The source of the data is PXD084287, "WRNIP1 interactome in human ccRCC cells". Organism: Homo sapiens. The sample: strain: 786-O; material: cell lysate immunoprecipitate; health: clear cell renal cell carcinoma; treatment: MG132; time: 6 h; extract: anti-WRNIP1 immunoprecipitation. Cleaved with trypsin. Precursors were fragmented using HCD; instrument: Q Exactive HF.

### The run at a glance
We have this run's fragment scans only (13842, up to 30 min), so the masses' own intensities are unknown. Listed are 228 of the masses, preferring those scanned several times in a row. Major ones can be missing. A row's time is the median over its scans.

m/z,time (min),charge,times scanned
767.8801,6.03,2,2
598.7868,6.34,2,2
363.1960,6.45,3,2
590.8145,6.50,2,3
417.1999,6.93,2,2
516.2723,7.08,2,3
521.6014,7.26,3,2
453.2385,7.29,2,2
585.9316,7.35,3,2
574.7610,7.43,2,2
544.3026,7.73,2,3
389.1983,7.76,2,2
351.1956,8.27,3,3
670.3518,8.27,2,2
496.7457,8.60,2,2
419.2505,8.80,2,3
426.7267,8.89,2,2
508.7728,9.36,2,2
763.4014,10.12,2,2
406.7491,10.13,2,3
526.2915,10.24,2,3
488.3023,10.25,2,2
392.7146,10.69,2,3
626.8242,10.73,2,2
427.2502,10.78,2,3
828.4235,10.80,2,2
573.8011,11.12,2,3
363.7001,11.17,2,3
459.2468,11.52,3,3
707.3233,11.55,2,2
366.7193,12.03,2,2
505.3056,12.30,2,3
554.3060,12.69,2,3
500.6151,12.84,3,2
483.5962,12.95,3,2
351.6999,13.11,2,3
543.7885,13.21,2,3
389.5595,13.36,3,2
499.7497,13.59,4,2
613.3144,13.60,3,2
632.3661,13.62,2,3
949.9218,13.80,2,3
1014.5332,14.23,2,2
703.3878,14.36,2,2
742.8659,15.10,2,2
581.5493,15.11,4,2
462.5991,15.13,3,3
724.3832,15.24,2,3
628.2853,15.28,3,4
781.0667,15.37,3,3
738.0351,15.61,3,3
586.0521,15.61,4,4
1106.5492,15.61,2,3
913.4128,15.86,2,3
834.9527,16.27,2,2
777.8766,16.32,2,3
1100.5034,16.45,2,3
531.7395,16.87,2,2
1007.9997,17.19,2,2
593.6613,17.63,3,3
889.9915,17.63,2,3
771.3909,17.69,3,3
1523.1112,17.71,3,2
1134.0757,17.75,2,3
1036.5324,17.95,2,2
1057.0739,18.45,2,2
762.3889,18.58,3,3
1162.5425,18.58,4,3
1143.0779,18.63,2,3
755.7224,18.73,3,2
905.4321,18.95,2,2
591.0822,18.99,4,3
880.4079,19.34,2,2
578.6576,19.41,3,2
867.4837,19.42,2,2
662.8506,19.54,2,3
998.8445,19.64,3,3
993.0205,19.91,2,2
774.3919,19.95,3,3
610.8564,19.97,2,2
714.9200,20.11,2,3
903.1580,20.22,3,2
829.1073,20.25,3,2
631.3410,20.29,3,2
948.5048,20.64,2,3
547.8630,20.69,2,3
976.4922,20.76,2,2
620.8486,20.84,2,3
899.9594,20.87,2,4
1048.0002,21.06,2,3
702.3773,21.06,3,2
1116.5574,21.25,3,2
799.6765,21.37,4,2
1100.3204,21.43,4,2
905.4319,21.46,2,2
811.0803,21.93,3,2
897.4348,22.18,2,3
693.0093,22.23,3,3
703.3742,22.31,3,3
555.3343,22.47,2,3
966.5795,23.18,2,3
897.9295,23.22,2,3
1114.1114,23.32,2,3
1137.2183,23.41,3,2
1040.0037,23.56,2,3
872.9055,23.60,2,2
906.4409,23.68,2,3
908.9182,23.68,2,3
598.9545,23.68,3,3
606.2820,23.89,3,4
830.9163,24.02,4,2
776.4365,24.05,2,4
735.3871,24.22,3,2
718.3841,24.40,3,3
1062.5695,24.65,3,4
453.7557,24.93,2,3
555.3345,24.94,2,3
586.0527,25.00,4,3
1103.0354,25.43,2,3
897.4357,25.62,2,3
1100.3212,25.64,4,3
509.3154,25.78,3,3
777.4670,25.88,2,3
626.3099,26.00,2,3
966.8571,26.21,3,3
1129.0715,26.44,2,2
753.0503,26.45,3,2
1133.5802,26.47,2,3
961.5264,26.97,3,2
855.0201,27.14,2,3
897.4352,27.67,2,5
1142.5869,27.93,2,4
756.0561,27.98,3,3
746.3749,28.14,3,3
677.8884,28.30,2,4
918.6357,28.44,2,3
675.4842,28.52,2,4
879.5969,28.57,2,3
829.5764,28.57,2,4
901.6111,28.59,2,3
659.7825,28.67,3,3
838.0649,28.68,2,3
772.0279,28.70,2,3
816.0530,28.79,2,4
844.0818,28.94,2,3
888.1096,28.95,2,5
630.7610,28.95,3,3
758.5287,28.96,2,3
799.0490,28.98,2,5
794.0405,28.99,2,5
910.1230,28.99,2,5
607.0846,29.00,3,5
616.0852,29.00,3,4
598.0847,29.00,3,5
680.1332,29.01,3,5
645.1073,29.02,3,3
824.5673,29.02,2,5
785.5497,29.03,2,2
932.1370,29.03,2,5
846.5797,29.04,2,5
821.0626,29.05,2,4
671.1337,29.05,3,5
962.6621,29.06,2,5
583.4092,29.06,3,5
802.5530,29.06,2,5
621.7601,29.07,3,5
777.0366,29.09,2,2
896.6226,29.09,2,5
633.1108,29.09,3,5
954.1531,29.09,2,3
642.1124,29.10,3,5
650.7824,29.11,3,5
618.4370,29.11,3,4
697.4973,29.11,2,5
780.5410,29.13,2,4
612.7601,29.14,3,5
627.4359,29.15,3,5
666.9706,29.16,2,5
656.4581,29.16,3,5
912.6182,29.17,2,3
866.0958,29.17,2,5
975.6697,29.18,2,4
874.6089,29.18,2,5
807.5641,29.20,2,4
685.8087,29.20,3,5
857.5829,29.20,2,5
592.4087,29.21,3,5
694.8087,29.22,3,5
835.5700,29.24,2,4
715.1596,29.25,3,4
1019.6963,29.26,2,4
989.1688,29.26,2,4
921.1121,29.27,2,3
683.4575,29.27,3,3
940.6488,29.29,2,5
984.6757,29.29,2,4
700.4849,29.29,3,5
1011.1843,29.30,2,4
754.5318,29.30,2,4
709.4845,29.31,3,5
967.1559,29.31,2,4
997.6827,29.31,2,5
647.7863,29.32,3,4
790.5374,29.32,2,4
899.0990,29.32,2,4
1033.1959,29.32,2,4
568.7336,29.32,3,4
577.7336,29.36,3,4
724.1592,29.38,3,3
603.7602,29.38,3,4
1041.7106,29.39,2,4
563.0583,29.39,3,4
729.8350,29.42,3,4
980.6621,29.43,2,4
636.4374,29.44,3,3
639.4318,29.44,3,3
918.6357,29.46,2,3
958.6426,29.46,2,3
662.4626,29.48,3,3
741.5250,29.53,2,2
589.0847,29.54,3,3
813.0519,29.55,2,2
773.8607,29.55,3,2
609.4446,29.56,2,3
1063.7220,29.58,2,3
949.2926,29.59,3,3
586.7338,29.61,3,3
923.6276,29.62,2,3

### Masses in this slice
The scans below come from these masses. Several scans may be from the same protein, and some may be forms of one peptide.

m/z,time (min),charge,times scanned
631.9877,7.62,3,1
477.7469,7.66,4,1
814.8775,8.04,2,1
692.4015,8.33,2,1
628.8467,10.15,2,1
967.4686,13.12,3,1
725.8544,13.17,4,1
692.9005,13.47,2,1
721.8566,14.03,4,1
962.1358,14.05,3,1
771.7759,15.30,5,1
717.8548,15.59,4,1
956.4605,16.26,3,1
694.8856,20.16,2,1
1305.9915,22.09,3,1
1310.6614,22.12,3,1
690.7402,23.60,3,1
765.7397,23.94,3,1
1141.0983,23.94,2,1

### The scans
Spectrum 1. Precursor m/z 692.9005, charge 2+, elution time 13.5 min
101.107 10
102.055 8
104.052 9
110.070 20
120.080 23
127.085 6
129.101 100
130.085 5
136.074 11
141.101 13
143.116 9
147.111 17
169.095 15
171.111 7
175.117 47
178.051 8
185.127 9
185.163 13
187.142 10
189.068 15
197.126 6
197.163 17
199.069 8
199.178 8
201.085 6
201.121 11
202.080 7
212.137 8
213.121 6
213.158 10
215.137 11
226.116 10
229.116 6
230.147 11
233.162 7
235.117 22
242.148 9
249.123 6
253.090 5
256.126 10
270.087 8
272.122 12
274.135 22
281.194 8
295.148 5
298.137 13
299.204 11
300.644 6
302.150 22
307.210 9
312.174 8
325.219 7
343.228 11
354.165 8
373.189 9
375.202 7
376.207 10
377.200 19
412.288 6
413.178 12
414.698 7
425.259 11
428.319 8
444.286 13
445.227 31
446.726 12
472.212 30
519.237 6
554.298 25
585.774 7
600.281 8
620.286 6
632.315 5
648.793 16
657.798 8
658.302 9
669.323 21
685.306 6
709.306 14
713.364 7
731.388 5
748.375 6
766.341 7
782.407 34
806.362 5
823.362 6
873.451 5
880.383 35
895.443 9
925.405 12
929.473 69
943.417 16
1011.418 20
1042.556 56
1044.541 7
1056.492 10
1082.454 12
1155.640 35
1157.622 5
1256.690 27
Peptide call: KTILFIDEIHR
Est. probability: 0.99
Competing matches: none found
Labelled peaks:
- y7, 929.473
- y8, 1042.556
- y1, 175.117
- y9, 1155.640
- y6, 782.407
- y10, 1256.690
- y4, 554.298
- imm(F), 120.080
- y5, 669.323
- imm(H), 110.070
- b2, 230.147
- y3, 425.259
- b3, 343.228
- a1, 101.107
- b2-H2O, 212.137
- imm(E), 102.055
- y2, 312.174
- b3-H2O, 325.219
- b2-NH3, 213.121
- y2-NH3, 295.148

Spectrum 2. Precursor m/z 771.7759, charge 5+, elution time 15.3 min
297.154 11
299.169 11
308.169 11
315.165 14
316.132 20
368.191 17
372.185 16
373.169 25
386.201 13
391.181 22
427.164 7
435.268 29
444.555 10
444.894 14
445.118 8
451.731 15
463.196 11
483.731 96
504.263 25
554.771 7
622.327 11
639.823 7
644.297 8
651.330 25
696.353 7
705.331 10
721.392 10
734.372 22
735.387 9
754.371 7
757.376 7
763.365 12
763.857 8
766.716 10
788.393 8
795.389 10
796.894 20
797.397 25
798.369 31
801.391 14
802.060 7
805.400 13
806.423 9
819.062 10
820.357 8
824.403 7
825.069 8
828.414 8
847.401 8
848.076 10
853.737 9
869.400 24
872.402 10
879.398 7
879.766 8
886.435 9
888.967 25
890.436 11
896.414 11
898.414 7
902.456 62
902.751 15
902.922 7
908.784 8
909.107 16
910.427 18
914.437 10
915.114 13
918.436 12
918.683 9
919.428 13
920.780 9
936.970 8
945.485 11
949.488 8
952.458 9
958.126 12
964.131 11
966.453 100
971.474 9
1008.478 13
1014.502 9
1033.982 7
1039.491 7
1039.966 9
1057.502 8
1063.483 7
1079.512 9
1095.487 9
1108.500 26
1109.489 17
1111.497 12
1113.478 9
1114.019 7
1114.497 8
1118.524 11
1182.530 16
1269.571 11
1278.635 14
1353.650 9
Peptide call: AINSLGIHVLDSSRPTDPLSHSSNSSSEPAM(ox)FIEDK
Est. probability: 0.90
Competing matches: none found
Labelled peaks:
- y8, 966.453
- y8(2+), 483.731
- y8-CH4SO, 902.456
- y6, 798.369
- y3-H2O, 373.169
- y4, 504.263
- y5, 651.330
- b17(2+), 888.967
- y7, 869.400
- y3, 391.181
- y6-CH4SO, 734.372
- internal-PAM(ox), 316.132
- b4-H2O, 368.191
- y10, 1182.530
- internal-NSLG, 372.185
- y8-CH4SO(2+), 451.731
- internal-INS, 315.165
- y7-CH4SO, 805.400
- b4, 386.201
- internal-GIH, 308.169
- internal-PAM(ox)F, 463.196
- b3, 299.169
- y10-CH4SO, 1118.524
- y11, 1269.571
- internal-INS-H2O, 297.154
- b27(3+), 920.780
- y9, 1095.487
- y19(2+), 1039.966

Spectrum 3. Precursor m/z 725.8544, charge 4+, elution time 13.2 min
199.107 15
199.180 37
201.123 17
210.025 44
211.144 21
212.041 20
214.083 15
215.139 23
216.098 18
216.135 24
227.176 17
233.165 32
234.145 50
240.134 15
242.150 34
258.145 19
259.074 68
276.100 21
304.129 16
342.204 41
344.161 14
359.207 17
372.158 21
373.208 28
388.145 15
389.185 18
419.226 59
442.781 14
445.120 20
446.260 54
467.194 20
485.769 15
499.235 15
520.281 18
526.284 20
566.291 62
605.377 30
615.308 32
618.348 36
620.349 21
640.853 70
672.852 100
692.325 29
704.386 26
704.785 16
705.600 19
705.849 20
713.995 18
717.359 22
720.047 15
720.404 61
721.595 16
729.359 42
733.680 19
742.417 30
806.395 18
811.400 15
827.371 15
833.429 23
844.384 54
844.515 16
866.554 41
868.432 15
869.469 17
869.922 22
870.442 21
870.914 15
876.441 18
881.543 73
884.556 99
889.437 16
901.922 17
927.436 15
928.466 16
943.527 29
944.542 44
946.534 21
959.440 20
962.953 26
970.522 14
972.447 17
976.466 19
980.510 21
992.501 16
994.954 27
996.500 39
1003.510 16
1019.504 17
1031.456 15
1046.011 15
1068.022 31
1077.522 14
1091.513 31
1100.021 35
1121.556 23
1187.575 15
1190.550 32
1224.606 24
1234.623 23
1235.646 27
Peptide call: QM(ox)LQGKPLADTM(ox)RPDTLQDYFGQSK
Est. probability: 0.99
Competing matches: none found
Labelled peaks:
- b2-NH3, 259.074
- y5, 566.291
- y4, 419.226
- y7, 844.384
- y2, 234.145
- y6, 729.359
- y19(2+), 1100.021
- y19-CH4SO(2+), 1068.022
- y19-NH3(2+), 1091.513
- y17(2+), 994.954
- y17-CH4SO(2+), 962.953
- y2-H2O, 216.135
- y15-CH4SO(2+), 869.922
- b2, 276.100
- b3-NH3, 372.158
- y16(2+), 959.440
- y19(3+), 733.680
- b3, 389.185
- y15(2+), 901.922
- y8, 972.447
- precursor-NH3(4+), 721.595
- y16-CH4SO(2+), 927.436
- b4-H2O, 499.235
- b19-H2O(2+), 1077.522

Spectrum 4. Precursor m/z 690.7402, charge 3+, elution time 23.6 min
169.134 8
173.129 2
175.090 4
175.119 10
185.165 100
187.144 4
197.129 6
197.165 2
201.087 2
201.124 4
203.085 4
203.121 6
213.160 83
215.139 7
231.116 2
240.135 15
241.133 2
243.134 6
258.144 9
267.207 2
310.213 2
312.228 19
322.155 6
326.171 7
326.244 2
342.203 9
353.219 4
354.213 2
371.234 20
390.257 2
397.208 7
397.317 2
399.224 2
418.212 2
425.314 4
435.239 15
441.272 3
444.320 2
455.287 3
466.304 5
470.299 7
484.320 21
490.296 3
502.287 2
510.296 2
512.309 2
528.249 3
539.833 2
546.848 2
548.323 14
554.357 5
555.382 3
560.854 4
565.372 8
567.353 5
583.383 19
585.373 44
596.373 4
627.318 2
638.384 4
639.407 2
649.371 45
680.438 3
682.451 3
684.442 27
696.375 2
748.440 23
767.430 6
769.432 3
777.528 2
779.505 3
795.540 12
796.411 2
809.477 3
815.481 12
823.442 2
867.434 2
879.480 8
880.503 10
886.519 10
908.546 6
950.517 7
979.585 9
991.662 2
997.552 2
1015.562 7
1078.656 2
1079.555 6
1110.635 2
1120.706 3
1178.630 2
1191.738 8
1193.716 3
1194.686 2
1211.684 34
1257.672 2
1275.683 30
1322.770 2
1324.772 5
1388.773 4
Peptide call: VIVLEKLPVEAMVTILM(ox)R
Est. probability: 0.99
Competing matches: none found
Labelled peaks:
- a2, 185.165
- b2, 213.160
- y5, 649.371
- y5-CH4SO, 585.373
- y11-CH4SO, 1211.684
- y11, 1275.683
- y6-CH4SO, 684.442
- y6, 748.440
- b3, 312.228
- y3, 435.239
- internal-EK-H2O, 240.135
- y4, 548.323
- b7, 795.540
- y7-CH4SO, 815.481
- y1, 175.119
- y8-CH4SO, 886.519
- internal-EK, 258.144
- internal-VLE, 342.203
- y7, 879.480
- b11, 1191.738
- internal-PV-CO, 169.134
- y8, 950.517
- y9-CH4SO, 1015.562
- internal-PVEA, 397.208
- internal-PVE, 326.171
- internal-VLEK, 470.299
- internal-TI, 215.139
- y2, 322.155
- internal-PV, 197.129
- y9, 1079.555
- internal-LE, 243.134
- internal-MV-CO, 203.121
- y12-CH4SO, 1324.772
- b5, 554.357
- internal-AM, 203.085
- y12, 1388.773
- b4, 425.314
- internal-VT, 201.124
- internal-TI-CO, 187.144
- b10(2+), 560.854
- b11(2+), 596.373
- internal-AM-CO, 175.090
- b10, 1120.706
- b6, 682.451
- internal-IVLE, 455.287
- internal-PVEAM, 528.249
- b7-H2O, 777.528
- internal-VT-CO, 173.129
- internal-IVL, 326.244
- b9, 991.662
- internal-EA, 201.087
- y3-NH3, 418.212
- y10, 1178.630
- internal-MV, 231.116
- internal-PVEAMV, 627.318
- b12, 1322.770
- y11-H2O, 1257.672
- a4, 397.317
- internal-LPV, 310.213

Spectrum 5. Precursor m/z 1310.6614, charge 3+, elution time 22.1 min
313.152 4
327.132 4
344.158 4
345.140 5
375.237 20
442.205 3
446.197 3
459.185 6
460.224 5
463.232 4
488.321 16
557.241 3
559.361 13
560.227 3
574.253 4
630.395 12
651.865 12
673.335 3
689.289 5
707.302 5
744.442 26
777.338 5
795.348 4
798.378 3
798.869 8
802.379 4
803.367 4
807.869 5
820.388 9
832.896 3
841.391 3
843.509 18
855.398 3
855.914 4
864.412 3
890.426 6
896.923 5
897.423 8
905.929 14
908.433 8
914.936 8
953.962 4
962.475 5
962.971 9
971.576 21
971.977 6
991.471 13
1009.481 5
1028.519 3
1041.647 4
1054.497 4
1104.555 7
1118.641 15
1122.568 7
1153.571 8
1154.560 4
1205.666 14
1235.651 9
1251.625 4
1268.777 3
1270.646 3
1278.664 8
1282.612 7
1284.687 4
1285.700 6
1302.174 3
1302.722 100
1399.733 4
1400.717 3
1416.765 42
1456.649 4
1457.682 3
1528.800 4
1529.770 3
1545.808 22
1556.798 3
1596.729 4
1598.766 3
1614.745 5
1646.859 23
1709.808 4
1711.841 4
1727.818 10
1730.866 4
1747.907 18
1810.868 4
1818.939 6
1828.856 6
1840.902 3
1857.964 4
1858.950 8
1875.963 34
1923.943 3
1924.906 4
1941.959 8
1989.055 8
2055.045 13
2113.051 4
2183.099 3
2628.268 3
Peptide call: SQQDTFLPHVEC(pam)GTITLIGATTENPSFQVNAALLSR
Est. probability: 0.90
Competing matches: none found
Labelled peaks:
- y12, 1302.722
- y13, 1416.765
- y18, 1875.963
- y7, 744.442
- y15, 1646.859
- y14, 1545.808
- y9, 971.576
- y3, 375.237
- y16, 1747.907
- y8, 843.509
- y4, 488.321
- y10, 1118.641
- b16-H2O(2+), 905.929
- y11, 1205.666
- y5, 559.361
- b18, 2055.045
- y12(2+), 651.865
- y6, 630.395
- b15, 1727.818
- b17-NH3(2+), 962.971
- b7, 820.388
- y19, 1989.055
- b14-H2O(2+), 798.869
- y18-NH3, 1858.950
- b17, 1941.959
- b10, 1153.571
- b16(2+), 914.936
- b11, 1282.612
- y17, 1818.939
- b4, 459.185
- y12-NH3, 1285.700
- b16, 1828.856
- internal-PSFQ, 460.224
- b14, 1614.745
- b17-H2O(2+), 962.475
- internal-QDT, 345.140
- b6-H2O, 689.289
- b6, 707.302
- b14(2+), 807.869
- b3, 344.158
- y34(2+), 1857.964
- b9, 1054.497
- y16-NH3, 1730.866
- b17-NH3, 1924.906
- b3-NH3, 327.132
- b7-H2O, 802.379
- b14-H2O, 1596.729
- internal-PHVE, 463.232
- b16-H2O, 1810.868
- b7-NH3, 803.367
- y14-NH3, 1528.800
- y13-NH3, 1399.733
- b12, 1456.649
- b15-H2O, 1709.808
- b5, 560.227
- b17-H2O, 1923.943
- b15(2+), 864.412
- b20, 2183.099
- b15-H2O(2+), 855.398
- internal-PSFQVN, 673.335
- b24, 2628.268

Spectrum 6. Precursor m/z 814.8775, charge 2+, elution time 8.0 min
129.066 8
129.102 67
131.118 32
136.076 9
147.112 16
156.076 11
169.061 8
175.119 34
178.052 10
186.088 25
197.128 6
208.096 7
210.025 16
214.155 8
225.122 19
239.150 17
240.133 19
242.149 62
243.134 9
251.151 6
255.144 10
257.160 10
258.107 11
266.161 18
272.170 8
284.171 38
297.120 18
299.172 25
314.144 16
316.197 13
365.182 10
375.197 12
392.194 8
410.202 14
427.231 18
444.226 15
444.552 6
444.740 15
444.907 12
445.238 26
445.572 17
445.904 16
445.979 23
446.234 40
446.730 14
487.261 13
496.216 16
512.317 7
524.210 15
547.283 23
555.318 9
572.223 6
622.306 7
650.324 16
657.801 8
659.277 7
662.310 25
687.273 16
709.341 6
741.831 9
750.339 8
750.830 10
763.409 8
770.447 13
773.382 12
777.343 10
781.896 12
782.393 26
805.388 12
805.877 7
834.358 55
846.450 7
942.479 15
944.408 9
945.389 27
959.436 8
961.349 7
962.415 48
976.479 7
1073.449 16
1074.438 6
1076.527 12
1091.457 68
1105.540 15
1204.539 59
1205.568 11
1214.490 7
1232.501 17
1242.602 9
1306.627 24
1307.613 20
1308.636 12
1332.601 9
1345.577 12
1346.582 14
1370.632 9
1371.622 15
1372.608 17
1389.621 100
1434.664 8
Peptide call: AGEEHYNC(cam)ISALHK
Est. probability: 0.90
Competing matches: none found
Labelled peaks:
- y1-H2O, 129.102
- y2, 284.171
- y2-H2O, 266.161
- b11, 1232.501
- y1, 147.112
- b6, 687.273
- a5, 496.216
- y9, 1105.540
- b5, 524.210
- y8, 942.479
- b12 M+1, 1346.582
- b12, 1345.577
- b3, 258.107
- y10, 1242.602
- y5, 555.318
- imm(Y), 136.076
- b13(2+), 741.831
- b2, 129.066
- precursor-H2O(2+), 805.877
- b11-H2O, 1214.490
- a6, 659.277
- b8, 961.349
- b10-H2O(2+), 572.223
- b9, 1074.438

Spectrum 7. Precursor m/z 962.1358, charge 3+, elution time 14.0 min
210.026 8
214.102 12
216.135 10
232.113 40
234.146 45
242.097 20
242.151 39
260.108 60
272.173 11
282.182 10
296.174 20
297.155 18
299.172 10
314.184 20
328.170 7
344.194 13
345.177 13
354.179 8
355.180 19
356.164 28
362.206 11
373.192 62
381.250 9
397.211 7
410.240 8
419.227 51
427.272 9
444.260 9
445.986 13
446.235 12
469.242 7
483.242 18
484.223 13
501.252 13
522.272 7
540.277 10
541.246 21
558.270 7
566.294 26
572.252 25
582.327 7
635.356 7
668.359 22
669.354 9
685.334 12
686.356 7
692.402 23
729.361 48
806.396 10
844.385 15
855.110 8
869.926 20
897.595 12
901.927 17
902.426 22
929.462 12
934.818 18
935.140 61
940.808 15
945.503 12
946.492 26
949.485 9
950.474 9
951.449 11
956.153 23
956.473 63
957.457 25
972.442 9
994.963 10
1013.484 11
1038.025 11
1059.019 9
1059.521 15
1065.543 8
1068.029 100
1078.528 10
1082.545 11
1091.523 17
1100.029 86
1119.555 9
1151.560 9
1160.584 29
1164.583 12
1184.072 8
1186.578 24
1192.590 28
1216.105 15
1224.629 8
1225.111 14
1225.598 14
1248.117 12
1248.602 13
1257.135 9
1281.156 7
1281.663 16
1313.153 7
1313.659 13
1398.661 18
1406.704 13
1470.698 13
Compared with scan 3, the neutral mass is about 16.00 Da lighter. The peaks in common include scan 3's y4, y5, y6, y7, y8, y15(2+), y17(2+) and y19(2+). Moved by the same mass: scan 3's b3 to 373.192.
Peptide call: QMLQGKPLADTM(ox)RPDTLQDYFGQSK
Est. probability: 0.99
Competing matches: none found
Labelled peaks:
- y19-CH4SO(2+), 1068.029
- y19(2+), 1100.029
- precursor-NH3(3+), 956.473
- b3, 373.192
- b2, 260.108
- y4, 419.227
- y6, 729.361
- y2, 234.146
- a2, 232.113
- internal-LQ, 242.151
- y21-CH4SO(2+), 1160.584
- b3-NH3, 356.164
- y21(2+), 1192.590
- y5, 566.294
- y10, 1186.578
- y15(2+) M+1, 902.426
- b6-H2O, 668.359
- b5-NH3, 541.246
- b2-H2O, 242.097
- internal-QGK, 314.184
- y15-CH4SO(2+), 869.926
- b3-H2O, 355.180
- y12, 1398.661
- b4-H2O, 483.242
- y15(2+), 901.927
- y19-NH3(2+), 1091.523
- y23-CH4SO(2+) M+1, 1281.663
- precursor-CH4SO(3+), 940.808
- y7, 844.385
- y3-H2O, 344.194
- b4-NH3, 484.223
- b4, 501.252
- y23(2+) M+1, 1313.659
- y3-NH3, 345.177
- y22-NH3(2+), 1248.117
- y3, 362.206
- y2-H2O, 216.135
- internal-PLA, 282.182
- b19(2+), 1078.528
- internal-LQG, 299.172
- y17(2+), 994.963
- b20-NH3(2+), 1151.560
- y8, 972.442
- b10-NH3, 1065.543
- y21-NH3(2+), 1184.072
- b5, 558.270
- y23(2+), 1313.153
- y23-CH4SO(2+), 1281.156
- internal-PLAD, 397.211

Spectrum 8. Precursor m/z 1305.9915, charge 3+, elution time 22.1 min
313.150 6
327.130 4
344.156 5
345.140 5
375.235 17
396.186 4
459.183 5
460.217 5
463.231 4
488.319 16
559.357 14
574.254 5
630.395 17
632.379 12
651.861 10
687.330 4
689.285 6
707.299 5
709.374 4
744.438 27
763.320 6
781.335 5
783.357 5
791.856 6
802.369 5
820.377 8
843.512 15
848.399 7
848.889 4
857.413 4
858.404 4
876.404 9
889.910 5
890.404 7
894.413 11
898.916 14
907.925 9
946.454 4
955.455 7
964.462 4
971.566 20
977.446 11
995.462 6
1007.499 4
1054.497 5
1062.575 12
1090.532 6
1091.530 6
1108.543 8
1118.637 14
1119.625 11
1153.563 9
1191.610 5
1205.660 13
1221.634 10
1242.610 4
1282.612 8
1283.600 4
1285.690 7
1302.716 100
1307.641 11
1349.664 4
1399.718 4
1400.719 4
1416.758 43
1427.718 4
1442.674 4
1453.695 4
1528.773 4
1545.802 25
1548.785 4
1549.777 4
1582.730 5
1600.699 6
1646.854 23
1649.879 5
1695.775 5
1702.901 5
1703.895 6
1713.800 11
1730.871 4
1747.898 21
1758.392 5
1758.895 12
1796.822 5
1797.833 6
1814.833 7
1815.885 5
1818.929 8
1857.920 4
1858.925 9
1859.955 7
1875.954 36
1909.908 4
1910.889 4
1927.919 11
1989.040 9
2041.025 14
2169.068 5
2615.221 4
Compared with scan 5, this peptide measures about 14.01 Da lighter. The peaks in common include scan 5's y12(2+), y13, y14, y15, y16, y17, y18 and y19. Shifted by that mass, divided by the ion's charge: scan 5's b15 to 1713.800, b16 to 1814.833, b16(2+) to 907.925, b17 to 1927.919, b18 to 2041.025.
Peptide call: SQQDTFLPHVEC(cam)GTITLIGATTENPSFQVNAALLSR
Est. probability: 0.99
Competing matches: none found
Labelled peaks:
- y12, 1302.716
- y13, 1416.758
- y18, 1875.954
- y7, 744.438
- y14, 1545.802
- y15, 1646.854
- y16, 1747.898
- y9, 971.566
- y3, 375.235
- y6, 630.395
- y4, 488.319
- y8, 843.512
- y10, 1118.637
- y5, 559.357
- b18, 2041.025
- b16-H2O(2+), 898.916
- y11, 1205.660
- b24(2+), 1307.641
- b15, 1713.800
- b17, 1927.919
- y12(2+), 651.861
- b10, 1153.563
- y19, 1989.040
- y18-NH3, 1858.925
- b16(2+), 907.925
- b7, 820.377
- b11, 1282.612
- y17, 1818.929
- y12-NH3, 1285.690
- b16, 1814.833
- b17-H2O(2+), 955.455
- b15-H2O(2+), 848.399
- b14-H2O(2+), 791.856
- b6-H2O, 689.285
- b14, 1600.699
- b16-NH3, 1797.833
- b7-H2O, 802.369
- internal-PSFQ, 460.217
- b20, 2169.068
- b3, 344.156
- b4, 459.183
- y33(3+), 1191.610
- b6, 707.299
- internal-QDT, 345.140
- b15-H2O, 1695.775
- b16-H2O, 1796.822
- b9, 1054.497
- y14-NH3, 1528.773
- b17(2+), 964.462
- y16-NH3, 1730.871
- b17-H2O, 1909.908
- b17-NH3, 1910.889
- y18-H2O, 1857.920
- y29(2+), 1548.785
- b3-NH3, 327.130
- y13-NH3 M+1, 1400.719
- y13-NH3, 1399.718
- internal-PHVE, 463.231
- b15-NH3(2+), 848.889

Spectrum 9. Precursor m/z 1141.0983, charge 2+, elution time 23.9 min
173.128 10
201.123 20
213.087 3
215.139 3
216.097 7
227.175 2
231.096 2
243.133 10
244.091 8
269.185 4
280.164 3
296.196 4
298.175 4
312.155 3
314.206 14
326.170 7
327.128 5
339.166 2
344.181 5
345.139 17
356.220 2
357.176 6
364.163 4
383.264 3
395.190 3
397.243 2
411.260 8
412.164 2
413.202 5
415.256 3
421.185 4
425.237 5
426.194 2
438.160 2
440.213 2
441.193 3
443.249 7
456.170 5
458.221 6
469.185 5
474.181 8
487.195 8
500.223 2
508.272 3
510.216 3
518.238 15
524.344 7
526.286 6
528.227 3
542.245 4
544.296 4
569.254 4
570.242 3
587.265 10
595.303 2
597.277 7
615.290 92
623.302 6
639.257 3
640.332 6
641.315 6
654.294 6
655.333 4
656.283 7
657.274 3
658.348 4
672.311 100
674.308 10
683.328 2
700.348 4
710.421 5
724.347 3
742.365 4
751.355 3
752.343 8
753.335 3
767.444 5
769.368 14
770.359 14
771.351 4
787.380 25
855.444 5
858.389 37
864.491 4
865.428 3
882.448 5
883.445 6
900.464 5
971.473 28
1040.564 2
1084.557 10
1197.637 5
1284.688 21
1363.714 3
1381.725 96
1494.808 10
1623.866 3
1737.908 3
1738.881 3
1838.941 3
Peptide call: SLLETNEIPSLILWGPPGC(cam)GK
Est. probability: 0.99
Competing matches: none found
Labelled peaks:
- y7, 672.311
- y13, 1381.725
- y6, 615.290
- y8, 858.389
- y9, 971.473
- b7, 787.380
- b2, 201.123
- internal-ETN, 345.139
- y5, 518.238
- b7-H2O, 769.368
- b7-NH3, 770.359
- b3, 314.206
- y14, 1494.808
- a2, 173.128
- internal-LE, 243.133
- b10, 1084.557
- internal-ETNE, 474.181
- internal-NE, 244.091
- internal-IPSL, 411.260
- b4, 443.249
- internal-PSLIL, 524.344
- internal-LET-H2O, 326.170
- internal-TN, 216.097
- b6-NH3, 641.315
- internal-LETN, 458.221
- internal-NEI, 357.176
- b6-H2O, 640.332
- b5-H2O, 526.286
- b8-NH3, 883.445
- b8-H2O, 882.448
- internal-PPGC(cam)G, 469.185
- internal-PSLILW, 710.421
- b8, 900.464
- b4-H2O, 425.237
- internal-LET, 344.181
- b11, 1197.637
- internal-ETN-H2O, 327.128
- b5, 544.296
- internal-IPS, 298.175
- y3, 364.163
- b3-H2O, 296.196
- y4, 421.185
- y13-H2O, 1363.714
- internal-ET-H2O, 213.087
- a4, 415.256
- internal-IPS-H2O, 280.164
- y17, 1838.941
- internal-LE-CO, 215.139
- y16, 1737.908
- internal-PPGC(cam), 412.164
- internal-NEI-H2O, 339.166
- internal-ET, 231.096
- internal-LLE, 356.220
- internal-LL, 227.175

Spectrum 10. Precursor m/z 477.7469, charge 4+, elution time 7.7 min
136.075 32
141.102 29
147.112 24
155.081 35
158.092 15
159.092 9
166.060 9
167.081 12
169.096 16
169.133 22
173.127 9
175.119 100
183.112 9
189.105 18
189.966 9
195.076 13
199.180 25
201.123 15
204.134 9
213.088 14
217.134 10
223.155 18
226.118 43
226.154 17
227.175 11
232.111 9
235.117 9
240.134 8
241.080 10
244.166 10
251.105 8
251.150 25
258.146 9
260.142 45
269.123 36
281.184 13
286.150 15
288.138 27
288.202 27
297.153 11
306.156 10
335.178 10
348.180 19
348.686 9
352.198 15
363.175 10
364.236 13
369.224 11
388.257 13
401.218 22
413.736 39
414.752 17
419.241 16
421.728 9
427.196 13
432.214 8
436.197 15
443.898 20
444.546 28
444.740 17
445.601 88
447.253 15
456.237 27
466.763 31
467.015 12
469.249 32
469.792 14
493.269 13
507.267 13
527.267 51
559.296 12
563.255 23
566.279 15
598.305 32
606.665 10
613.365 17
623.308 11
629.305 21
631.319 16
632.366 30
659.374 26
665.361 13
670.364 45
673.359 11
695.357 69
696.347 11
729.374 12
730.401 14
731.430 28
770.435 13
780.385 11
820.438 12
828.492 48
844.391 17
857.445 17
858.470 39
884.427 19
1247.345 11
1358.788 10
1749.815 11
Peptide call: C(pam)LLLHPAGHAEPAAGSHR
Est. probability: 0.75
Competing matches: none found
Labelled peaks:
- y1, 175.119
- y7, 695.357
- y5, 527.267
- a2, 260.142
- internal-PAG, 226.118
- b8-H2O, 858.470
- y6, 598.305
- b2, 288.138
- y4, 456.237
- internal-PAGHAE, 563.255
- b3, 401.218
- y13(2+), 629.305
- y7(2+), 348.180
- internal-LHPA, 419.241
- y1-NH3, 158.092
- b6-H2O, 730.401
- b9(2+), 507.267
- internal-LLH, 364.236
- internal-PAAG, 297.153
- internal-HPAG, 363.175
- internal-HPA, 306.156
- internal-PAA, 240.134

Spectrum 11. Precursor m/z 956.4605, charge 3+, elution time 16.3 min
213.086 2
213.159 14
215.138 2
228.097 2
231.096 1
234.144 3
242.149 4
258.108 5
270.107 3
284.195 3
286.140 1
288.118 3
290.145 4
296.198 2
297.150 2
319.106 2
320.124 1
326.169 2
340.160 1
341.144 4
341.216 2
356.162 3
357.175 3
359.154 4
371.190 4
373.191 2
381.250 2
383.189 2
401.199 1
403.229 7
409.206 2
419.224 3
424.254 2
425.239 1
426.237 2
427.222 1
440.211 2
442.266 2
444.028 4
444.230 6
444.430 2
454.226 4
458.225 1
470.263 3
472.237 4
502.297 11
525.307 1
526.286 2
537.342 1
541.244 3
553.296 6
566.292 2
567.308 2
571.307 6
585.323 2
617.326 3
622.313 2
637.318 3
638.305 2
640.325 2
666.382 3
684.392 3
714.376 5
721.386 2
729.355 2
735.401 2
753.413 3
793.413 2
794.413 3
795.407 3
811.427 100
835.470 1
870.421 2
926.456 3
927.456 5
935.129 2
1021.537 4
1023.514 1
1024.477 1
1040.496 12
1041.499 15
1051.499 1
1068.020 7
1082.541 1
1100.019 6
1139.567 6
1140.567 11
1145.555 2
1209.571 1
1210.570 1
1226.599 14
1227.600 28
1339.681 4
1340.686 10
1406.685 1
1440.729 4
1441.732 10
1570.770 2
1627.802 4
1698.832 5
Against scan 7, the neutral mass is about 17.03 Da lighter. Recurring here: that scan's y2, y4, y5, y6 and y19(2+). Shifted by that mass: that scan's b3 to 356.162, b5 to 541.244.
Peptide call: (pyro)-QMLQGKPLADTM(ox)RPDTLQDYFGQSK
Est. probability: 0.90
Competing matches: none found
Labelled peaks:
- y19-CH4SO(2+), 1068.020
- y19(2+), 1100.019
- y4, 419.224
- b5, 541.244
- b3, 356.162
- y2, 234.144
- y6, 729.355
- precursor-CH4SO(3+), 935.129
- y5, 566.292
- b6-H2O(2+), 326.169
- y18(2+), 1051.499
Another precursor seems to contribute: VLAGETLSVNDPPDVLDR (2+, m/z 955.50): b2 213.159, b3 284.195, y2 290.145, b4 341.216, y3 403.229, b5 470.263, y4 502.297, b6 571.307, y5 617.326, b7 684.392, y6 714.376, y7 811.427, y8 926.456, y9 1040.496, y10 1139.567, y11 1226.599, y12 1339.681, y13 1440.729

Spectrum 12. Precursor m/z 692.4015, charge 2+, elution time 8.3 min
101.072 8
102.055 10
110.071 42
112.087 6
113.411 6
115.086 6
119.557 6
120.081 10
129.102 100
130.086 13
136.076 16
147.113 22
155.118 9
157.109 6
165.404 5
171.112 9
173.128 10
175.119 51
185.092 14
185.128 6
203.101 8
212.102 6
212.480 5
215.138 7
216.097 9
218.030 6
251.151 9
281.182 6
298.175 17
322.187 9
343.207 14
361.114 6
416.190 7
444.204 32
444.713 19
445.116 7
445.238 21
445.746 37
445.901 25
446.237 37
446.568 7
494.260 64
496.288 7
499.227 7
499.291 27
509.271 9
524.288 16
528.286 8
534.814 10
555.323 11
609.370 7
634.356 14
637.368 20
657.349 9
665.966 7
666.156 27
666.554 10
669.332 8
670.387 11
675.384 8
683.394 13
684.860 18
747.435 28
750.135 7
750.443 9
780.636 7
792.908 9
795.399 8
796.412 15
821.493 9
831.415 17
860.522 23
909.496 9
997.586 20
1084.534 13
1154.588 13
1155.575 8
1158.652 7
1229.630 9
Peptide call: TTLAHIIASNSKK
Est. probability: 0.99
Competing matches: none found
Labelled peaks:
- y1-H2O, 129.102
- imm(H), 110.071
- y7, 747.435
- y9(2+), 499.291
- y8, 860.522
- y1, 147.113
- y9, 997.586
- b6, 637.368
- b3-H2O, 298.175
- b5, 524.288
- y6, 634.356
- b2-H2O, 185.092
- precursor-H2O(2+), 683.394
- y1-NH3, 130.086
- y10(2+), 534.814
- b8, 821.493
- b7, 750.443
- internal-LAH, 322.187
- b2, 203.101
- a6, 609.370
- a5, 496.288

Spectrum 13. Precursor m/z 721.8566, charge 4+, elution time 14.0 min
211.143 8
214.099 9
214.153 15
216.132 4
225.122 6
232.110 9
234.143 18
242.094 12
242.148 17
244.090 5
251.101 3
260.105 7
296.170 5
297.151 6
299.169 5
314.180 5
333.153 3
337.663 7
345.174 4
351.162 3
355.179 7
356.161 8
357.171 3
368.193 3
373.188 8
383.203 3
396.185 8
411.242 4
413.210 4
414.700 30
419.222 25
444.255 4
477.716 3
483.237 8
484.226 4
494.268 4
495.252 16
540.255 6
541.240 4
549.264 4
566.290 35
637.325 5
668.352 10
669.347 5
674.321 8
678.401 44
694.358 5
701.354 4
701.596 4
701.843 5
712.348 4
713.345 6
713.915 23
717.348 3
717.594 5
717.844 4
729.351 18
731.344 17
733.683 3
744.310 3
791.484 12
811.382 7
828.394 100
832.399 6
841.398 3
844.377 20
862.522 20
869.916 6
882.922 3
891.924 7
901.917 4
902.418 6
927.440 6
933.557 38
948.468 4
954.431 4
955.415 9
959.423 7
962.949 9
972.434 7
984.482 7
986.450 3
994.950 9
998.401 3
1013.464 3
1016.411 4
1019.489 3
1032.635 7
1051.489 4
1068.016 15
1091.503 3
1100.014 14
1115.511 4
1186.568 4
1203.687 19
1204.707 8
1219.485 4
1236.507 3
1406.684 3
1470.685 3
Same neutral mass as scan 7, at another charge and at about the same time. Shared peaks include that scan's y5, y6, y7, y8, y10, y15(2+), y17(2+) and y19(2+).
Peptide call: QMLQGKPLADTM(ox)RPDTLQDYFGQSK
Est. probability: 0.99
Competing matches: none found
Labelled peaks:
- y5, 566.290
- y4, 419.222
- y7, 844.377
- y2, 234.143
- y6, 729.351
- y19-CH4SO(2+), 1068.016
- y19(2+), 1100.014
- b2-H2O, 242.094
- b6-H2O, 668.352
- a2, 232.110
- y17-CH4SO(2+), 962.949
- y8-NH3, 955.415
- y17(2+), 994.950
- b3-NH3, 356.161
- b4-H2O, 483.237
- b3, 373.188
- y16(2+), 959.423
- y8, 972.434
- b2, 260.105
- b16-NH3(2+), 891.924
- b3-H2O, 355.179
- y15(2+) M+1, 902.418
- b5-H2O, 540.255
- y15-CH4SO(2+), 869.916
- precursor-NH3(4+), 717.594
- internal-LQG, 299.169
- internal-QGK, 314.180
- b5-NH3, 541.240
- y15(2+), 901.917
- b17-NH3(2+), 948.468
- y18(2+), 1051.489
- y10, 1186.568
- precursor-NH3(4+) M+1, 717.844
- y2-H2O, 216.132
- y5-NH3, 549.264
- y8-H2O, 954.431
- y3-NH3, 345.174
- y19(3+), 733.683
- b7-H2O(2+), 383.203
- precursor-H2O(4+), 717.348
- y18-CH4SO(2+), 1019.489
- b15-NH3(2+), 841.398
- y19-NH3(2+), 1091.503
- y8-H2O(2+), 477.716
- internal-FGQ, 333.153

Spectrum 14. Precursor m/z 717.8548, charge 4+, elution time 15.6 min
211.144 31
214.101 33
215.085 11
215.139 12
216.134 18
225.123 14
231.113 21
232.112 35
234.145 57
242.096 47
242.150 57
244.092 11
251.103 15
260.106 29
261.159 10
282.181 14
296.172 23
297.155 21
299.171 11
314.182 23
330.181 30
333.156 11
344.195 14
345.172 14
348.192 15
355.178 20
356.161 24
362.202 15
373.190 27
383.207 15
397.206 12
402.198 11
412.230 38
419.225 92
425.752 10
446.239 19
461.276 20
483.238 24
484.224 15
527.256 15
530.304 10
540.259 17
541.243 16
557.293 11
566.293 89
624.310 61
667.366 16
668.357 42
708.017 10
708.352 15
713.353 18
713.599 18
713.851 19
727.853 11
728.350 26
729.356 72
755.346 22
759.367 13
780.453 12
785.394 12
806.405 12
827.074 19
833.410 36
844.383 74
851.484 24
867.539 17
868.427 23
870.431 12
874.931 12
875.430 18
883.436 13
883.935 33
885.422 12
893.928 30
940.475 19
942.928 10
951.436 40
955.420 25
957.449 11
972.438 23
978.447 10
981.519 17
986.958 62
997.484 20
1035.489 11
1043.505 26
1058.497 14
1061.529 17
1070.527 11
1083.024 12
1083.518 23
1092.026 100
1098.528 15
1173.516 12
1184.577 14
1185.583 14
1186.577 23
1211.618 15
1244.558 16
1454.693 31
Compared with scan 7, this peptide measures about 16.00 Da lighter. The peaks in common include scan 7's y2, y3, y4, y5, y6, y7, y8 and y10. Shifted by that mass, divided by the ion's charge: scan 7's b19(2+) to 1070.527, y15(2+) to 893.928, y17(2+) to 986.958, y19(2+) to 1092.026, y21(2+) to 1184.577.
Peptide call: QMLQGKPLADTMRPDTLQDYFGQSK
Est. probability: 0.99
Competing matches: none found
Labelled peaks:
- y19(2+), 1092.026
- y4, 419.225
- y5, 566.293
- y7, 844.383
- y6, 729.356
- y17(2+), 986.958
- y2, 234.145
- internal-LQ, 242.150
- b2-H2O, 242.096
- b6-H2O, 668.357
- y16(2+), 951.436
- b15-NH3(2+), 833.410
- a2, 232.112
- b16-NH3(2+), 883.935
- internal-PL, 211.144
- y15(2+), 893.928
- b2, 260.106
- b3, 373.190
- y18(2+), 1043.505
- y19(3+), 728.350
- y8-NH3, 955.420
- b3-NH3, 356.161
- b4-H2O, 483.238
- y8, 972.438
- y19-NH3(2+), 1083.518
- y10, 1186.577
- internal-QGK, 314.182
- b3-H2O, 355.178
- precursor-NH3(4+) M+1, 713.851
- b17-NH3(2+), 940.475
- precursor-H2O(4+), 713.353
- y2-H2O, 216.134
- precursor-NH3(4+), 713.599
- b5-H2O, 540.259
- b19-H2O(2+), 1061.529
- b5-NH3, 541.243
- y3, 362.202
- b7-H2O(2+), 383.207
- b4-NH3, 484.224
- y3-H2O, 344.195
- internal-PLA, 282.181
- y3-NH3, 345.172
- y21(2+), 1184.577
- b16-H2O(2+), 883.436
- y23(3+), 870.431
- y19-H2O(2+), 1083.024
- internal-TL, 215.139
- internal-PLAD, 397.206
- internal-QD, 244.092
- b19(2+), 1070.527
- internal-LQG, 299.171
- y4-NH3, 402.198
- internal-FGQ, 333.156
- y17-NH3(2+), 978.447
- y16-NH3(2+), 942.928

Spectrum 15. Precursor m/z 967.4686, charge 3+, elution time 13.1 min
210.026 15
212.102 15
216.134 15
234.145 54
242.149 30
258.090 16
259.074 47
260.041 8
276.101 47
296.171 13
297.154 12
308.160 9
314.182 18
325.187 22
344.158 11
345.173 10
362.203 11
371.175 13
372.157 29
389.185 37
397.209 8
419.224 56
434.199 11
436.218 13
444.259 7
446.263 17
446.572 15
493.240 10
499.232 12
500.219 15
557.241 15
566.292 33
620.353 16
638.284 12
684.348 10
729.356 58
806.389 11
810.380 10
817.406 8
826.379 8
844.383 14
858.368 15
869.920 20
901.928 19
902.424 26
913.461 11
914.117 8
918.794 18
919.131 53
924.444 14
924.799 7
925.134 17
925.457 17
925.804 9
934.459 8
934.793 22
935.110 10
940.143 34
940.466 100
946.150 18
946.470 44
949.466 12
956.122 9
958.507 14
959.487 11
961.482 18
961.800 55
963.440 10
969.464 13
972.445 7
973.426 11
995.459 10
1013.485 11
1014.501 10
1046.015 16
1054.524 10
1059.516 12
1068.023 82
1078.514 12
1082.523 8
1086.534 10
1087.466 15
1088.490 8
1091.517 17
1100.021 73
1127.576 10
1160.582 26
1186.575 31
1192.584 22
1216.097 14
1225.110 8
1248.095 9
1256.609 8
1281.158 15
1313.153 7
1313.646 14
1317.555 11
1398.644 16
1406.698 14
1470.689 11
The same neutral mass as scan 3, at another charge and at about the same time. The peaks in common include that scan's y2, y4, y5, y6, y7, y8, y15(2+) and y19(2+).
Peptide call: QM(ox)LQGKPLADTM(ox)RPDTLQDYFGQSK
Est. probability: 0.99
Competing matches: none found
Labelled peaks:
- y19-CH4SO(2+), 1068.023
- y19(2+), 1100.021
- y6, 729.356
- y4, 419.224
- precursor-NH3(3+), 961.800
- y2, 234.145
- b2-NH3, 259.074
- b2, 276.101
- b3, 389.185
- y5, 566.292
- y10, 1186.575
- internal-LQ, 242.149
- b3-NH3, 372.157
- y15(2+) M+1, 902.424
- y21-CH4SO(2+), 1160.582
- b3-CH4SO, 325.187
- y21(2+), 1192.584
- y15-CH4SO(2+), 869.920
- y15(2+), 901.928
- internal-QGK, 314.182
- y19-NH3(2+), 1091.517
- y12, 1398.644
- b2-H2O, 258.090
- b5-NH3, 557.241
- b2-CH4SO, 212.102
- b4-NH3, 500.219
- y2-H2O, 216.134
- y23-CH4SO(2+), 1281.158
- y23(2+) M+1, 1313.646
- y7, 844.383
- b3-H2O, 371.175
- b4-H2O, 499.232
- y3, 362.203
- b19(2+), 1086.534
- b6-H2O, 684.348
- y3-NH3, 345.173
- y22-NH3(2+), 1248.095
- y22(2+), 1256.609
- y7-H2O, 826.379
- internal-PLAD, 397.209
- y8, 972.445
- y23(2+), 1313.153

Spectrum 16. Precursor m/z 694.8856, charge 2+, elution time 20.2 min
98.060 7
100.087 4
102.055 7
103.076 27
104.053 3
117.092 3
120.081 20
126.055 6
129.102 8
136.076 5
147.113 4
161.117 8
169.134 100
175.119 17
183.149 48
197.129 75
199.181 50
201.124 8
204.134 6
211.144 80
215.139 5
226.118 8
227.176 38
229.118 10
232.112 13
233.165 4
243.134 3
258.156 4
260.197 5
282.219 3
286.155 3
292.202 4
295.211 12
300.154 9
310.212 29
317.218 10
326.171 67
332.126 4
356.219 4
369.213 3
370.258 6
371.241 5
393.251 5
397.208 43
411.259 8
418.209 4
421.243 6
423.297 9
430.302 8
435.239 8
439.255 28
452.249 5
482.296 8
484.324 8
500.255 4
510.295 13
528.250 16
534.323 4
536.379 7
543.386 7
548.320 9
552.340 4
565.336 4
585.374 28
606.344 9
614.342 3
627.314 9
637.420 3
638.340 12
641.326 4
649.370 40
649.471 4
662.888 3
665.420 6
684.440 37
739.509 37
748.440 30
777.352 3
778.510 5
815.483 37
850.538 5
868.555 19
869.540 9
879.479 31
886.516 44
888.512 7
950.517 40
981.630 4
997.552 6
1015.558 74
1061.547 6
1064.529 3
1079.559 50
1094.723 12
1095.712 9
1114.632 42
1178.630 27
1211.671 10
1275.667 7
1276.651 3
Compared with scan 4, the neutral mass is about 681.44 Da lighter. Shared peaks include scan 4's y3, y4, y5, y6, y7, y8, y9 and y10. Shifted by that mass: that scan's b9 to 310.212 (b3 here), b10 to 439.255 (b4 here), b11 to 510.295 (b5 here).
Peptide call: LPVEAMVTILM(ox)R
Est. probability: 0.99
Competing matches: none found
Labelled peaks:
- b2, 211.144
- y9-CH4SO, 1015.558
- internal-PVE, 326.171
- y9, 1079.559
- a2, 183.149
- y8-CH4SO, 886.516
- internal-PVEA, 397.208
- y10-CH4SO, 1114.632
- y8, 950.517
- y5, 649.370
- y6-CH4SO, 684.440
- y7-CH4SO, 815.483
- y7, 879.479
- y6, 748.440
- b3, 310.212
- b4, 439.255
- y5-CH4SO, 585.374
- y10, 1178.630
- y1, 175.119
- internal-PVEAM, 528.250
- b5, 510.295
- y11(2+), 638.340
- internal-VEA, 300.154
- y4, 548.320
- internal-PVEAMV, 627.314
- y11-CH4SO(2+), 606.344
- a4, 411.259
- y3, 435.239
- y4-CH4SO, 484.324
- a5, 482.296
- imm(E), 102.055
- b4-H2O, 421.243
- y9-H2O, 1061.547
- y3-CH4SO, 371.241
- internal-EAM, 332.126
- y2-CH4SO, 258.156
- b3-H2O, 292.202
- y3-NH3, 418.209
- a3, 282.219
- precursor-CH4SO(2+), 662.888
- imm(M), 104.053

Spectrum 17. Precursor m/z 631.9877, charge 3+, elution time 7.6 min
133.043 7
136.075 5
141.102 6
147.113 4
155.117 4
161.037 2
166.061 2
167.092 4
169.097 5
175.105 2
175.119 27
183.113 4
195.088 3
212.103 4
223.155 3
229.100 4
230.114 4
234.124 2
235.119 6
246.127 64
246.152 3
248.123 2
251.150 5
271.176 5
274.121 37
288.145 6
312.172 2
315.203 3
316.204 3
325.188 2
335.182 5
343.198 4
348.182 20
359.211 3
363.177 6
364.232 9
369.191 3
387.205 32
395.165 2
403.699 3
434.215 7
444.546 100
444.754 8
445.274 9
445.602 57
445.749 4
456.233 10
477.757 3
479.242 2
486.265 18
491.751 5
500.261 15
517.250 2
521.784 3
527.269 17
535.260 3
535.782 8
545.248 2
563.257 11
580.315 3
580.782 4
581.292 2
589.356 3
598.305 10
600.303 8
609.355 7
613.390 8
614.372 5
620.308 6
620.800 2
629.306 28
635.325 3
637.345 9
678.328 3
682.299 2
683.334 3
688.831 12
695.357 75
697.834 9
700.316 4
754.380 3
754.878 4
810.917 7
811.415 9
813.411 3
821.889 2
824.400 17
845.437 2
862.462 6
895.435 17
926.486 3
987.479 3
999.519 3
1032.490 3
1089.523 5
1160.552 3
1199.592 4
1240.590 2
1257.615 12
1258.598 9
Peptide call: C(cam)LLLHPAGHAEPAAGSHR
Est. probability: 0.99
Competing matches: none found
Labelled peaks:
- y7, 695.357
- a2, 246.127
- b2, 274.121
- b3, 387.205
- y13(2+), 629.306
- y1, 175.119
- y7(2+), 348.182
- y8, 824.400
- y5, 527.269
- y9, 895.435
- b9(2+), 500.261
- y14-H2O(2+), 688.831
- y13, 1257.615
- internal-PAGHAE, 563.257
- y4, 456.233
- y6, 598.305
- b5, 637.345
- y14(2+), 697.834
- internal-LLH, 364.232
- y16(2+) M+1, 811.415
- b11(2+), 600.303
- b10(2+), 535.782
- y16(2+), 810.917
- a1, 133.043
- internal-PAGHA, 434.215
- a5, 609.355
- b8, 862.462
- internal-PA-CO, 141.102
- internal-HP, 235.119
- y13-H2O(2+), 620.308
- internal-HPAG, 363.177
- y11, 1089.523
- internal-LH, 251.150
- internal-PA, 169.097
- y12(2+), 580.782
- b11, 1199.592
- y15(2+) M+1, 754.878
- internal-GH-CO, 167.092
- a3, 359.211
- y12, 1160.552
- y7-NH3, 678.328
- y15(2+), 754.380
- y10, 1032.490
- b9, 999.519
- internal-GH, 195.088
- internal-LH-CO, 223.155
- b3-H2O, 369.191
- y8-H2O(2+), 403.699
- y13-NH3(2+), 620.800
- internal-GHAE, 395.165
- y13-NH3, 1240.590
- y2, 312.172

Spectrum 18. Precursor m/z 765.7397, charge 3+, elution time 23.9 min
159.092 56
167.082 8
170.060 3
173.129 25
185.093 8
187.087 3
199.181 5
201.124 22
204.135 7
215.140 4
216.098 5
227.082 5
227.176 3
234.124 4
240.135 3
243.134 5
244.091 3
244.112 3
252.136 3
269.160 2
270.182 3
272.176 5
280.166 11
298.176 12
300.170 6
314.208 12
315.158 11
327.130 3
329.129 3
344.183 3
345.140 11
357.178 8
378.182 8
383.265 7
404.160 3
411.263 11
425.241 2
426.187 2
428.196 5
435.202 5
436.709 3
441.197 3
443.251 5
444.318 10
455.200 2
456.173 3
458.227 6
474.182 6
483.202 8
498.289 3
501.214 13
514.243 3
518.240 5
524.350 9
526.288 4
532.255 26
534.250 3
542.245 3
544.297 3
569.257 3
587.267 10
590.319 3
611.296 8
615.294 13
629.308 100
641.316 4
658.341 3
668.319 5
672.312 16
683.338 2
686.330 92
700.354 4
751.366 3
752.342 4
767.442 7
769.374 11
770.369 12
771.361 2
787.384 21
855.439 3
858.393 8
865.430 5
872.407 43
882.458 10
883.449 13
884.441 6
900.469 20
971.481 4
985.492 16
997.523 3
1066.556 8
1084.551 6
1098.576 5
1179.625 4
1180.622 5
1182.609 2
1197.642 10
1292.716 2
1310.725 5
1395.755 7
Relative to scan 9, the neutral mass is about 14.02 Da heavier. Shared peaks include scan 9's b2, b3, b4, b5, b7, b8, b10 and b11. Moved by the same mass: that scan's y3 to 378.182, y4 to 435.202, y5 to 532.255, y6 to 629.308, y7 to 686.330.
Peptide call: SLLETNEIPSLILWGPPGC(pam)GK
Est. probability: 0.90
Competing matches: none found
Labelled peaks:
- y6, 629.308
- y7, 686.330
- imm(W), 159.092
- y8, 872.407
- y5, 532.255
- a2, 173.129
- b2, 201.124
- b7, 787.384
- b8, 900.469
- y9, 985.492
- b8-NH3, 883.449
- internal-IPS, 298.176
- b3, 314.208
- internal-IPS-H2O, 280.166
- b7-H2O, 769.374
- internal-ETN, 345.140
- internal-IPSL, 411.263
- y6(2+), 315.158
- b8-H2O, 882.458
- b11, 1197.642
- y3, 378.182
- internal-PPGC(pam)G, 483.202
- internal-PS-H2O, 167.082
- internal-PS, 185.093
- internal-NEI, 357.178
- y13, 1395.755
- y2, 204.135
- internal-ETNE, 474.182
- b10, 1084.551
- internal-LETN, 458.227
- internal-LW, 300.170
- internal-TN, 216.098
- internal-LW-CO, 272.176
- b4, 443.251
- b11-H2O M+1, 1180.622
- internal-LE, 243.134
- y4, 435.202
- y10, 1098.576
- y8-NH3(2+), 428.196
- b12, 1310.725
- internal-LL-CO, 199.181
- internal-LE-CO, 215.140
- b11-H2O, 1179.625
- b6-NH3, 641.316
- b5-H2O, 526.288
- y8(2+), 436.709
- internal-GPP, 252.136
- b9, 997.523
- internal-PGC(pam), 329.129
- internal-ETN-H2O, 327.130
- b6, 658.341
- internal-LET, 344.183
- internal-LL, 227.176
- b5, 544.297
- b4-H2O, 425.241
- b12-H2O, 1292.716

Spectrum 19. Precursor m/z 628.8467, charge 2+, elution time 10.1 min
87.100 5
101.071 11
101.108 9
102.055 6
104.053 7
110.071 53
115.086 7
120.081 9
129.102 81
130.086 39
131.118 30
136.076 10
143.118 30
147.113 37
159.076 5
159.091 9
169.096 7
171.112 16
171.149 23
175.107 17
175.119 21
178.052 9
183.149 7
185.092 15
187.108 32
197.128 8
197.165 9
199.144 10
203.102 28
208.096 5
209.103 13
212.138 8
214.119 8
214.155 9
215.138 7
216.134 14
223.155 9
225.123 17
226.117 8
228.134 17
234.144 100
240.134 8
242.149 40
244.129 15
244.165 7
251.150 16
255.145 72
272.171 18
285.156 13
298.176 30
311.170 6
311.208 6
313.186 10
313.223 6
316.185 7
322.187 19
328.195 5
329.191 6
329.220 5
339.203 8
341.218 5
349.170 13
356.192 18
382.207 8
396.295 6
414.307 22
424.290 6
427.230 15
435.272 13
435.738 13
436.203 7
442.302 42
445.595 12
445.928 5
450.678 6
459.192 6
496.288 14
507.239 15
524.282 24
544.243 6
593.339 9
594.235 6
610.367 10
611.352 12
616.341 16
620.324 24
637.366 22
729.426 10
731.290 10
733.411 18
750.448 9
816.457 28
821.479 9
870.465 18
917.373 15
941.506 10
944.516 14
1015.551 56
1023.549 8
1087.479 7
Against scan 12, the neutral mass is about 127.11 Da lighter. The peaks in common include scan 12's b2, b5, b6, b7, b8 and y1. Shifted by that mass, divided by the ion's charge: scan 12's y6 to 507.239 (y5 here), y7 to 620.324 (y6 here), y8 to 733.411 (y7 here), y9 to 870.465 (y8 here), y9(2+) to 435.738 (y8(2+) here).
Peptide call: TTLAHIIASN(deam)SK
Est. probability: 0.99
Competing matches: none found
Labelled peaks:
- y2, 234.144
- y1-H2O, 129.102
- imm(H), 110.071
- y1-NH3, 130.086
- y1, 147.113
- b3-H2O, 298.176
- b2, 203.102
- b5, 524.282
- y6, 620.324
- b6, 637.366
- internal-LAH, 322.187
- y8, 870.465
- y7, 733.411
- a2, 175.107
- b2-H2O, 185.092
- y5, 507.239
- a5, 496.288
- y2-H2O, 216.134
- internal-LAHI, 435.272
- y8(2+), 435.738
- y3, 349.170
- y9, 941.506
- b8, 821.479
- imm(K), 101.108
- b7, 750.448
- b10, 1023.549
- y4, 436.203
- b3, 316.185

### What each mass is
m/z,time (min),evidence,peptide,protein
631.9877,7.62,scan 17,C(cam)LLLHPAGHAEPAAGSHR,WRNIP1
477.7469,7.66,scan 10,C(pam)LLLHPAGHAEPAAGSHR (uncertain),"WRNIP1, if the peptide is right"
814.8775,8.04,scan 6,AGEEHYNC(cam)ISALHK,WRNIP1
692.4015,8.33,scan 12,TTLAHIIASNSKK,WRNIP1
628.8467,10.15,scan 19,TTLAHIIASN(deam)SK,WRNIP1
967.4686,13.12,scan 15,QM(ox)LQGKPLADTM(ox)RPDTLQDYFGQSK,WRNIP1
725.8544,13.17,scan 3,QM(ox)LQGKPLADTM(ox)RPDTLQDYFGQSK,WRNIP1
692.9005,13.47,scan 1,KTILFIDEIHR,WRNIP1
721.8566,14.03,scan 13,QMLQGKPLADTM(ox)RPDTLQDYFGQSK,WRNIP1
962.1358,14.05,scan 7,QMLQGKPLADTM(ox)RPDTLQDYFGQSK,WRNIP1
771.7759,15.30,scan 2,AINSLGIHVLDSSRPTDPLSHSSNSSSEPAM(ox)FIEDK,WRNIP1
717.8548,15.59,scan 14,QMLQGKPLADTMRPDTLQDYFGQSK,WRNIP1
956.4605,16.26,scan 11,(pyro)-QMLQGKPLADTM(ox)RPDTLQDYFGQSK,WRNIP1
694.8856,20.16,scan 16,LPVEAMVTILM(ox)R,WRNIP1
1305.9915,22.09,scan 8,SQQDTFLPHVEC(cam)GTITLIGATTENPSFQVNAALLSR,WRNIP1
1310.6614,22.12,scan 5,SQQDTFLPHVEC(pam)GTITLIGATTENPSFQVNAALLSR,WRNIP1
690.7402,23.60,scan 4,VIVLEKLPVEAMVTILM(ox)R,WRNIP1
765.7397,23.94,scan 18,SLLETNEIPSLILWGPPGC(pam)GK,WRNIP1
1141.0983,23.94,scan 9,SLLETNEIPSLILWGPPGC(cam)GK,WRNIP1

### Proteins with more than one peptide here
- Scans 1, 2, 3, 4, 5, 6, 7, 8, 9, 11, 12, 13, 14, 15, 16, 17, 18 and 19: 11 peptides of ATPase WRNIP1 (WRNIP1, Q96S55). These scans cover residues 39-56, 220-244, 254-287, 322-332, 336-371, 374-427 and 495-508 of its 665 residues. Scan 10 may belong here too.